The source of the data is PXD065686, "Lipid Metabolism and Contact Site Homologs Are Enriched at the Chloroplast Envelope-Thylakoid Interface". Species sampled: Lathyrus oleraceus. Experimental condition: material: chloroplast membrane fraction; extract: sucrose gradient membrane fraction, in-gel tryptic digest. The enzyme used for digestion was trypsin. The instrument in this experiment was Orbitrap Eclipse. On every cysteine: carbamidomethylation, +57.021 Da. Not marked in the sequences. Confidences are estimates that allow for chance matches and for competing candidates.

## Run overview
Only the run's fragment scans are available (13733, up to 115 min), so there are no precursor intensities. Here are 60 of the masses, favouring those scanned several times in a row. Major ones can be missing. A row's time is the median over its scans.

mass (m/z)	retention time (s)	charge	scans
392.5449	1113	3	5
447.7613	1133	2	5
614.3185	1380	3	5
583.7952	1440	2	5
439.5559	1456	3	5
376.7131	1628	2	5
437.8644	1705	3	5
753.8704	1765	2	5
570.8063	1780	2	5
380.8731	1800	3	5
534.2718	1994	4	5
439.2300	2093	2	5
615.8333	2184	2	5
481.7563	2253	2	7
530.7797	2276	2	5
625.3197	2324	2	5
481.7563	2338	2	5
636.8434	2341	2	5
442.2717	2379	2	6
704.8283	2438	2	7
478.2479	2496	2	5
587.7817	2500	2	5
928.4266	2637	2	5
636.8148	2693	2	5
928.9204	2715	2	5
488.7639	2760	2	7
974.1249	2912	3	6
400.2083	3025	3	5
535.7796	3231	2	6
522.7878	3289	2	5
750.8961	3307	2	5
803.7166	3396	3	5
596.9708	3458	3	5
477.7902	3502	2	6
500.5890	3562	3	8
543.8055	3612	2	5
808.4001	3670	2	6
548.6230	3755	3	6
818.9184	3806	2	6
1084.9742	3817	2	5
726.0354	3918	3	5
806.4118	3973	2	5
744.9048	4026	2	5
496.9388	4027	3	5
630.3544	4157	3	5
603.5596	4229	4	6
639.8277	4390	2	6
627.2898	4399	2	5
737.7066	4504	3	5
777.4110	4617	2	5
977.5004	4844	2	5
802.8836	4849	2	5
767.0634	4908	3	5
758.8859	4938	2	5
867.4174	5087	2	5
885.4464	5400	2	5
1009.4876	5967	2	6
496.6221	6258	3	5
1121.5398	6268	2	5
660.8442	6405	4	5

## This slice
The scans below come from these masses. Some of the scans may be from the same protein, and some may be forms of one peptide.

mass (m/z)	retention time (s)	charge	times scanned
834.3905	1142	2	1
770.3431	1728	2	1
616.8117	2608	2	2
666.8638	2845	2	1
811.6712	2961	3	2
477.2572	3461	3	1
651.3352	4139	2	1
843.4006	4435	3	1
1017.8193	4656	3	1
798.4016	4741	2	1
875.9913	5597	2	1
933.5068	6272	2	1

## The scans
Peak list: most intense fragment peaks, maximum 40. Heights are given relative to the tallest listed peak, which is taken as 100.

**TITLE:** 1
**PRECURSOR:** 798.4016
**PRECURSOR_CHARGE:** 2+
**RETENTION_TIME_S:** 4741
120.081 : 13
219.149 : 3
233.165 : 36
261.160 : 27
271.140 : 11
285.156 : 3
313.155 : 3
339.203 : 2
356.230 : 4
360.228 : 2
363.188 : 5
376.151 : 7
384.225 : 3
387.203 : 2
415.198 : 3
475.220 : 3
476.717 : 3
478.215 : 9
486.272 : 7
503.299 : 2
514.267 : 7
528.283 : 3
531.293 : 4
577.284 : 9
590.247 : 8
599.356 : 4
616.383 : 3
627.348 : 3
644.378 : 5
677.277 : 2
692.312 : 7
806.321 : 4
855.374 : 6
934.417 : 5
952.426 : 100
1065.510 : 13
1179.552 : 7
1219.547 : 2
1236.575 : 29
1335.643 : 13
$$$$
Ions assigned:
ion	m/z
y(3)	363.19
y(4)	478.22
y(5)	577.28
y(6)	692.31
y(7)	855.37
y(8)	952.43
y(8)++	476.72
y(9)	1065.51
y(10)	1179.55
y(11)	1236.58
y(12)	1335.64
b(2)	261.16
b(3)	360.23
b(5)	531.29
b(6)	644.38
y(8)-H2O	934.42
y(11)-NH3	1219.55
b(5)-NH3	514.27
b(6)-NH3	627.35
a(2)	233.17
a(5)	503.30
a(6)	616.38
int(VGN)	271.14
int(GNL)	285.16
int(PYD)	376.15
int(VGNL)	384.23
int(PYDV)	475.22
int(PYDVD)	590.25
int(PYDVDS)	677.28
imm. F	120.08
Suggested sequence: LFVGNLPYDVDSEK (0.99)
Protein: RRM domain-containing protein (KIW84_053485, A0A9D4WST4)

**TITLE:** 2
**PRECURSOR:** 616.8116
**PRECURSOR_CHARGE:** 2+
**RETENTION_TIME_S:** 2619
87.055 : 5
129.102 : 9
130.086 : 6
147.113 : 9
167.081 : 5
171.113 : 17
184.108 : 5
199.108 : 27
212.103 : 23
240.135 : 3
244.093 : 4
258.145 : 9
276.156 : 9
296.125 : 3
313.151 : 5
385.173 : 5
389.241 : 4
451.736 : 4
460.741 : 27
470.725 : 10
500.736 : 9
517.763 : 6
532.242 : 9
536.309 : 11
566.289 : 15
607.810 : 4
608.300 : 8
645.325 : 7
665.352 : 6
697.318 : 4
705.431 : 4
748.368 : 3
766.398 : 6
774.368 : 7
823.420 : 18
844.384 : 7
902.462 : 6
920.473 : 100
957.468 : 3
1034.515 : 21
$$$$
Ions assigned:
ion	m/z
y(1)	147.11
y(2)	276.16
y(3)	389.24
y(4)	536.31
y(5)	665.35
y(6)	766.40
y(7)	823.42
y(8)	920.47
y(8)++	460.74
y(9)	1034.52
y(9)++	517.76
y(10)++	566.29
b(2)	199.11
b(3)	313.15
b(7)	697.32
b(8)	844.38
b(9)	957.47
y(1)-H2O	129.10
y(1)-NH3	130.09
y(2)-H2O	258.15
y(8)-H2O	902.46
y(8)-H2O++	451.74
b(3)-NH3	296.13
a(2)	171.11
precursor-H2O++	607.81
precursor-NH3++	608.30
int(PN-CO)	184.11
int(PN)	212.10
int(PGTE)	385.17
int(PGTEF)	532.24
int(PGTEFI)	645.33
imm. N	87.06
Suggested sequence: TPNPGTEFIEK (0.99)
Protein: Lipocalin/cytosolic fatty-acid binding domain-containing protein (KIW84_020379, A0A9D4YAG4)

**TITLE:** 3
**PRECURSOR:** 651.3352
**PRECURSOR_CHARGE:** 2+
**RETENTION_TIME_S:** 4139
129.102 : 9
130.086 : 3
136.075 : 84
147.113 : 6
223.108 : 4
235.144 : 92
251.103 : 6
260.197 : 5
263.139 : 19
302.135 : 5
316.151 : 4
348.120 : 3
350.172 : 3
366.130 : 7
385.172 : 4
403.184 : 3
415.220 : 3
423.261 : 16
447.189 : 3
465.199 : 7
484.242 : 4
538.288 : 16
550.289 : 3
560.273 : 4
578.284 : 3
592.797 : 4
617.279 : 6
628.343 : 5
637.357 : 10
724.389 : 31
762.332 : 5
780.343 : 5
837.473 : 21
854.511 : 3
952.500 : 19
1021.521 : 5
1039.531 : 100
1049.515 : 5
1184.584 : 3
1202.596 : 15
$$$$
Ions assigned:
ion	m/z
y(1)	147.11
y(2)	260.20
y(3)	423.26
y(4)	538.29
y(5)	637.36
y(6)	724.39
y(7)	837.47
y(8)	952.50
y(9)	1039.53
y(10)	1202.60
b(2)	263.14
b(3)	350.17
b(4)	465.20
b(5)	578.28
y(1)-H2O	129.10
y(1)-NH3	130.09
y(9)-H2O	1021.52
y(10)-H2O	1184.58
y(10)-H2O++	592.80
b(4)-H2O	447.19
b(5)-H2O	560.27
a(2)	235.14
a(5)	550.29
int(YS-CO)	223.11
int(YS)	251.10
int(SVD)	302.14
int(SDL)	316.15
int(YSD-H2O)	348.12
int(YSD)	366.13
int(SDLS)	403.18
int(DLSV)	415.22
imm. Y	136.08
Suggested sequence: VYSDLSVDYLK (0.99)
Protein: PGR5-like protein 1A (KIW84_042086, A0A9D4XBN5)

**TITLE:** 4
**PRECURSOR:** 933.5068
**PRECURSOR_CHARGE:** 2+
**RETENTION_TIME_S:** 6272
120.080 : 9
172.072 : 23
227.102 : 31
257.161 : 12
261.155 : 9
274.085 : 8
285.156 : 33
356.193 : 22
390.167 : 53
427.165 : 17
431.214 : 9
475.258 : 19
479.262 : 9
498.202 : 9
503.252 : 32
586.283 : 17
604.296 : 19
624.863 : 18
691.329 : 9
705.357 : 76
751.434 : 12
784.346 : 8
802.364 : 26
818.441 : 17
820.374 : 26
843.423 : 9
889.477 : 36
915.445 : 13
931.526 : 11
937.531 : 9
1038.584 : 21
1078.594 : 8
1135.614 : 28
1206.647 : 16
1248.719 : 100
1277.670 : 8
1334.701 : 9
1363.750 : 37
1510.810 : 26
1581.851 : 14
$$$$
Ions assigned:
ion	m/z
y(6)	751.43
y(8)	937.53
y(9)	1038.58
y(11)	1248.72
y(11)++	624.86
y(12)	1363.75
y(13)	1510.81
y(14)	1581.85
b(2)	172.07
b(3)	285.16
b(4)	356.19
a(3)	257.16
imm. F	120.08
Suggested sequence: GNIAFDPLTSVFDTLKK (0.99)
Protein: Lipocalin/cytosolic fatty-acid binding domain-containing protein (KIW84_020379, A0A9D4YAG4)

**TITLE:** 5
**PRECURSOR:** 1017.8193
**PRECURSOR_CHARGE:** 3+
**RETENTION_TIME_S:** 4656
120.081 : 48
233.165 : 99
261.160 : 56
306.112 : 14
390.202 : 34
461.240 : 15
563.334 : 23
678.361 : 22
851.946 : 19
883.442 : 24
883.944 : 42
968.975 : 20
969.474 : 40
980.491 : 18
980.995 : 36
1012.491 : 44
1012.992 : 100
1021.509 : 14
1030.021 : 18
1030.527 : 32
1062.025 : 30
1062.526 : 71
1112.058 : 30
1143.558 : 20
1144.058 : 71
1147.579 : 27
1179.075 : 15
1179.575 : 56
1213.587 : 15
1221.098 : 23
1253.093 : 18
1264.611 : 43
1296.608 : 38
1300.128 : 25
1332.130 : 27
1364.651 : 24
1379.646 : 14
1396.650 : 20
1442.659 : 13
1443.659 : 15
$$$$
Ions assigned:
ion	m/z
y(4)	563.33
y(5)	678.36
y(9)	1213.59
y(11)	1442.66
y(14)++	883.44
y(16)++	968.98
y(17)++	1012.49
y(18)++	1062.03
y(19)++	1143.56
y(20)++	1179.08
b(2)	261.16
b(3)	390.20
b(4)	461.24
y(10)-CH4SO	1264.61
y(17)-CH4SO++	980.49
y(18)-CH4SO++	1030.02
a(2)	233.17
int(ASM[Oxidation])	306.11
imm. F	120.08
y(14)++ iso1	883.94
y(16)++ iso1	969.47
y(17)-CH4SO++ iso1	981.00
y(17)++ iso1	1012.99
y(18)-CH4SO++ iso1	1030.53
y(18)++ iso1	1062.53
y(11) iso1	1443.66
Suggested sequence: FLEASM[Oxidation]AYVSGNPILNDKEYDDLKM[Oxidation]R (0.99)
Protein: PGR5-like protein 1A (KIW84_042086, A0A9D4XBN5)

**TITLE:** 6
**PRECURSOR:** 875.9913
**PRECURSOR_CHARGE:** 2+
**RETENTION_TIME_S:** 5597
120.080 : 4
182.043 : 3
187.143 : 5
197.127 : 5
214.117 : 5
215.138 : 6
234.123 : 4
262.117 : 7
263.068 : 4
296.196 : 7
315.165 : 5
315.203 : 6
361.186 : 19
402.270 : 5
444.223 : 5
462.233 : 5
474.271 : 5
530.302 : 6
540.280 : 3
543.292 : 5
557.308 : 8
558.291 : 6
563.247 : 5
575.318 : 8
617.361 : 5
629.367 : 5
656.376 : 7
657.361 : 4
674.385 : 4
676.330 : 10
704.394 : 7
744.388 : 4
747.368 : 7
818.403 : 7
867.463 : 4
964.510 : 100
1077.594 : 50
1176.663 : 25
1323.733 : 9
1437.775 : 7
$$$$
Ions assigned:
ion	m/z
y(4)	402.27
y(6)	617.36
y(7)	704.39
y(8)	867.46
y(9)	964.51
y(10)	1077.59
y(11)	1176.66
y(12)	1323.73
y(13)	1437.78
b(2)	215.14
b(5)	575.32
b(6)	674.39
b(2)-H2O	197.13
b(3)-H2O	296.20
b(5)-H2O	557.31
b(5)-NH3	558.29
b(6)-H2O	656.38
b(6)-NH3	657.36
a(2)	187.14
int(VN)	214.12
int(NF-CO)	234.12
int(NF)	262.12
int(TVN)	315.17
int(VNF)	361.19
int(TVNF)	462.23
int(NFVL)	474.27
int(PYSSQ)	563.25
int(PYSSQL)	676.33
imm. F	120.08
Suggested sequence: LTVNFVLPYSSQLAAK (0.99)
Protein: ATP synthase subunit delta', mitochondrial (Q41000)

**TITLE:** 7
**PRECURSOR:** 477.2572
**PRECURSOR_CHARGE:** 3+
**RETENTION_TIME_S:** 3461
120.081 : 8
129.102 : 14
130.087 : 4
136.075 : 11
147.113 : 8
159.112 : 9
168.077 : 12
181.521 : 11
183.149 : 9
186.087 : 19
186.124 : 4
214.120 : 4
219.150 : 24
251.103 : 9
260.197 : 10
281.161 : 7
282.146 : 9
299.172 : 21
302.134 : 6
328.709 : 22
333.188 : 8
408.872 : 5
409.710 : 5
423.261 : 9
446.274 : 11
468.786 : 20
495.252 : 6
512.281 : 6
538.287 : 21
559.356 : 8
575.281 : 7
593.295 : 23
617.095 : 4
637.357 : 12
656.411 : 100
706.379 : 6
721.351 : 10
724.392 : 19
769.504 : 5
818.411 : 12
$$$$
Against scan 3, this peptide measures about 128.09 Da heavier. Recurring here: scan 3's y(1), y(2), y(3), y(4), y(5) and y(6). Shifted by that mass: that scan's b(4) to 593.30 (b(5) here), b(5) to 706.38 (b(6) here).
Ions assigned:
ion	m/z
y(1)	147.11
y(2)	260.20
y(3)	423.26
y(4)	538.29
y(5)	637.36
y(6)	724.39
b(5)	593.30
b(6)	706.38
y(1)-H2O	129.10
y(1)-NH3	130.09
b(5)-H2O	575.28
b(9)-H2O++	495.25
int(SVD)	302.13
imm. Y	136.08
Suggested sequence: KVYSDLSVDYLK (0.99)
Protein: PGR5-like protein 1A (KIW84_042086, A0A9D4XBN5)
Probably co-isolated: QGIPLITGR, charge 2, m/z 477.79; its peaks: b(2) 186.09, b(3) 299.17, y(3) 333.19, y(4) 446.27, y(5) 559.36, y(6) 656.41

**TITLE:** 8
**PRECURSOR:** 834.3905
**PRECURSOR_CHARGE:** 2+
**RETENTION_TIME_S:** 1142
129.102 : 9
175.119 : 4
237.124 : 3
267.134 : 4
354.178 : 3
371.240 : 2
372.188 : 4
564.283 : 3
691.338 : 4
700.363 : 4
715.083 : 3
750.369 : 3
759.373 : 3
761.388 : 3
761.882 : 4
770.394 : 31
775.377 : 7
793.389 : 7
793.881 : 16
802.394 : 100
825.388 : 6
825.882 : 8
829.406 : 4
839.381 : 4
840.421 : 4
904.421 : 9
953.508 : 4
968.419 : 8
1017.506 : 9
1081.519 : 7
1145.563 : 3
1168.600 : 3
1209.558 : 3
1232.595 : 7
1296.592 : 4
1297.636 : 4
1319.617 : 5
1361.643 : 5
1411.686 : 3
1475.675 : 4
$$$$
Ions assigned:
ion	m/z
y(1)	175.12
y(4)	564.28
y(6)	839.38
y(7)	968.42
y(9)	1209.56
y(10)	1296.59
b(3)	372.19
b(6)	700.36
b(7)	829.41
y(3)-CH4SO	371.24
y(6)-CH4SO	775.38
y(7)-CH4SO	904.42
y(8)-CH4SO	1017.51
y(9)-CH4SO	1145.56
y(10)-CH4SO	1232.60
y(11)-CH4SO	1361.64
y(12)-CH4SO	1475.68
b(3)-H2O	354.18
precursor-CH4SO++	802.39
precursor-H2O++	825.39
precursor-NH3++	825.88
Suggested sequence: KNESQLEM[Oxidation]QEM[Oxidation]IR (0.99)
Protein: Lipocalin/cytosolic fatty-acid binding domain-containing protein (KIW84_020379, A0A9D4YAG4)

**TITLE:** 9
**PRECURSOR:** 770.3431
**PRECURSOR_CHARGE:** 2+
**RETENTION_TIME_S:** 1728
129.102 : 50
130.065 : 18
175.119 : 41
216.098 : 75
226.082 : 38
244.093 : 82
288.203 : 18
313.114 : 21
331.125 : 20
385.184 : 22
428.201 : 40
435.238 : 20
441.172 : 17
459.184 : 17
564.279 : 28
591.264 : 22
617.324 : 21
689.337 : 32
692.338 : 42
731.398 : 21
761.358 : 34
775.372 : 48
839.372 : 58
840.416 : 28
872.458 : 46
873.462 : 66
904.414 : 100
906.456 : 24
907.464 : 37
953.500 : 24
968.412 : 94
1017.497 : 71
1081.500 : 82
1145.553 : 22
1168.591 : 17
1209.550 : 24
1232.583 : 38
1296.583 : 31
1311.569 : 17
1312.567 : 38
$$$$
Against scan 8, the neutral mass is about 128.09 Da lighter. The peaks in common include scan 8's y(1), y(4), y(6), y(7), y(9) and y(10). Moved by the same mass: that scan's b(3) to 244.09 (b(2) here).
Ions assigned:
ion	m/z
y(1)	175.12
y(2)	288.20
y(3)	435.24
y(4)	564.28
y(5)	692.34
y(6)	839.37
y(7)	968.41
y(8)	1081.50
y(9)	1209.55
y(10)	1296.58
b(2)	244.09
b(3)	331.13
b(4)	459.18
y(6)-CH4SO	775.37
y(7)-CH4SO	904.41
y(8)-CH4SO	1017.50
y(9)-CH4SO	1145.55
b(2)-H2O	226.08
b(3)-H2O	313.11
b(4)-H2O	441.17
a(2)	216.10
Suggested sequence: NESQLEM[Oxidation]QEM[Oxidation]IR (0.99)
Protein: Lipocalin/cytosolic fatty-acid binding domain-containing protein (KIW84_020379, A0A9D4YAG4)

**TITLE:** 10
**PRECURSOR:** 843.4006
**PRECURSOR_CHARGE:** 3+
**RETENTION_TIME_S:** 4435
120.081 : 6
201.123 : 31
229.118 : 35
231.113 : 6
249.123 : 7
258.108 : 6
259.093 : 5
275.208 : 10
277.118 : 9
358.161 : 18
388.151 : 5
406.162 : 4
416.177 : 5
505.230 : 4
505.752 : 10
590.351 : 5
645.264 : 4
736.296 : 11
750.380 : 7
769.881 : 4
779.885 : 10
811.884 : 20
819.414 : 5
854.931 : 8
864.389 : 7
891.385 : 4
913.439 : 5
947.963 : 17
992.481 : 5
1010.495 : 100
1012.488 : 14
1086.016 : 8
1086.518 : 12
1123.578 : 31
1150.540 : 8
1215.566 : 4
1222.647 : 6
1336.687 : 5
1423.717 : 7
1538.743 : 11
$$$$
Ions assigned:
ion	m/z
y(2)	275.21
y(5)	590.35
y(6)	750.38
y(7)	913.44
y(8)	1010.50
y(8)++	505.75
y(9)	1123.58
y(10)	1222.65
y(11)	1336.69
y(12)	1423.72
y(13)	1538.74
y(13)++	769.88
y(14)++	819.41
y(15)++	854.93
y(17)++	947.96
y(18)++	1012.49
y(19)++	1086.02
y(20)++	1150.54
b(2)	229.12
b(3)	358.16
b(4)	505.23
y(8)-H2O	992.48
a(2)	201.12
int(EF-CO)	249.12
int(GEA)	258.11
int(EE)	259.09
int(EF)	277.12
int(EEF-H2O)	388.15
int(EEF)	406.16
int(VDSN)	416.18
int(PYCSID)	736.30
imm. F	120.08
y(19)++ iso1	1086.52
Suggested sequence: VEEFEGEAVDSNVLPYCSIDKK (0.99)
Protein: PGR5-like protein 1A (KIW84_042086, A0A9D4XBN5)

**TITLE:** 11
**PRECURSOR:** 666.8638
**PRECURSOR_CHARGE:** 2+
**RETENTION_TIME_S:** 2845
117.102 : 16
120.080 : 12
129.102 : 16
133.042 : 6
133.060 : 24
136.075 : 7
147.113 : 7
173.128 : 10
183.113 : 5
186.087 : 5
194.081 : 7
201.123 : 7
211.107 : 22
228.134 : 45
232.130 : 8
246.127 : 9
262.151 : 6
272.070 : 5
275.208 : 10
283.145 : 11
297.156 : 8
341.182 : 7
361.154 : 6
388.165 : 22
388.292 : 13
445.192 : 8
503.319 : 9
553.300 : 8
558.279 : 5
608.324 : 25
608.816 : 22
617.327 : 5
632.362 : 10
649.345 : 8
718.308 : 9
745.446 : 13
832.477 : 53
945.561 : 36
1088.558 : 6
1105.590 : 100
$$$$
Ions assigned:
ion	m/z
y(1)	147.11
y(2)	275.21
y(3)	388.29
y(4)	503.32
y(5)	632.36
y(6)	745.45
y(7)	832.48
y(8)	945.56
y(9)	1105.59
y(9)++	553.30
y(10)++	617.33
b(2)	228.13
b(3)	388.17
y(1)-H2O	129.10
y(9)-NH3	1088.56
y(10)-H2O++	608.32
y(10)-NH3++	608.82
b(2)-NH3	211.11
int(LS-CO)	173.13
int(LS-H2O)	183.11
int(LS)	201.12
int(CLS)	361.15
int(SLED)	445.19
imm. C(cam)	133.04
Suggested sequence: VQCLSLEDLKK (0.99)
Protein: Lipocalin/cytosolic fatty-acid binding domain-containing protein (KIW84_020379, A0A9D4YAG4)

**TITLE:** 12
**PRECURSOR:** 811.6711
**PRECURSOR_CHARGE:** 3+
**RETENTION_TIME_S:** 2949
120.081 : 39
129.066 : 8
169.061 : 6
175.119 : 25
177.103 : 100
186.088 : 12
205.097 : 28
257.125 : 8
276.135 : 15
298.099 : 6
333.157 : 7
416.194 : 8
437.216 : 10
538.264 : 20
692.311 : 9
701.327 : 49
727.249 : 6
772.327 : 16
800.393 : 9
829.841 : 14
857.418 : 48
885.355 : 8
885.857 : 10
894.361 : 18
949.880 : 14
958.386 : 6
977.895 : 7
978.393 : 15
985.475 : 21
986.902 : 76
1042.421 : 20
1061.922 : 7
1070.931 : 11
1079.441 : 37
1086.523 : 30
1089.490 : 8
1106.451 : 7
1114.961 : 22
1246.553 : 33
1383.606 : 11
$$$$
Ions assigned:
ion	m/z
y(1)	175.12
y(3)	437.22
y(4)	538.26
y(5)	701.33
y(6)	800.39
y(7)	857.42
y(8)	985.48
y(9)	1086.52
y(10)	1246.55
y(11)	1383.61
y(11)++	692.31
y(12)++	772.33
y(13)++	829.84
y(14)++	894.36
y(15)++	958.39
y(16)++	986.90
y(18)++	1079.44
y(19)++	1114.96
b(2)	205.10
b(3)	276.14
b(4)	333.16
y(14)-H2O++	885.36
y(15)-NH3++	949.88
y(16)-H2O++	977.90
y(16)-NH3++	978.39
y(17)-NH3++	1042.42
y(18)-NH3++	1070.93
y(19)-NH3++	1106.45
a(2)	177.10
int(AG)	129.07
int(GQ)	186.09
int(AGQ)	257.13
int(CH)	298.10
imm. F	120.08
y(14)-H2O++ iso1	885.86
Suggested sequence: GFAGQGQEDCHCTQGVYTFDR (0.99)
Protein: Lipocalin/cytosolic fatty-acid binding domain-containing protein (KIW84_020379, A0A9D4YAG4)

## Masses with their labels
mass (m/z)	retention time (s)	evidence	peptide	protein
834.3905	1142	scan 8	KNESQLEM[Oxidation]QEM[Oxidation]IR	Lipocalin/cytosolic fatty-acid binding domain-containing protein (A0A9D4YAG4)
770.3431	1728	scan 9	NESQLEM[Oxidation]QEM[Oxidation]IR	Lipocalin/cytosolic fatty-acid binding domain-containing protein (A0A9D4YAG4)
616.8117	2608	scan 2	TPNPGTEFIEK	Lipocalin/cytosolic fatty-acid binding domain-containing protein (A0A9D4YAG4)
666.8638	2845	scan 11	VQCLSLEDLKK	Lipocalin/cytosolic fatty-acid binding domain-containing protein (A0A9D4YAG4)
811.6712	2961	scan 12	GFAGQGQEDCHCTQGVYTFDR	Lipocalin/cytosolic fatty-acid binding domain-containing protein (A0A9D4YAG4)
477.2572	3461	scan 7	KVYSDLSVDYLK	PGR5-like protein 1A (A0A9D4XBN5)
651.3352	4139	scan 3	VYSDLSVDYLK	PGR5-like protein 1A (A0A9D4XBN5)
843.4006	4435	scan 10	VEEFEGEAVDSNVLPYCSIDKK	PGR5-like protein 1A (A0A9D4XBN5)
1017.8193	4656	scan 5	FLEASM[Oxidation]AYVSGNPILNDKEYDDLKM[Oxidation]R	PGR5-like protein 1A (A0A9D4XBN5)
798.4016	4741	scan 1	LFVGNLPYDVDSEK	RRM domain-containing protein (A0A9D4WST4)
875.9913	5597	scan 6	LTVNFVLPYSSQLAAK	ATP synthase subunit delta', mitochondrial (Q41000)
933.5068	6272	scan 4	GNIAFDPLTSVFDTLKK	Lipocalin/cytosolic fatty-acid binding domain-containing protein (A0A9D4YAG4)

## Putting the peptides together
- Scans 2, 4, 8, 9, 11 and 12: 6 peptides of Lipocalin/cytosolic fatty-acid binding domain-containing protein (KIW84_020379, A0A9D4YAG4). These scans cover residues 129-149, 176-198, 244-254 and 308-324 of its 331 residues.
- Scans 3, 5, 7 and 10: 4 peptides of PGR5-like protein 1A (KIW84_042086, A0A9D4XBN5). These scans cover residues 99-120, 176-201 and 222-233 of its 356 residues.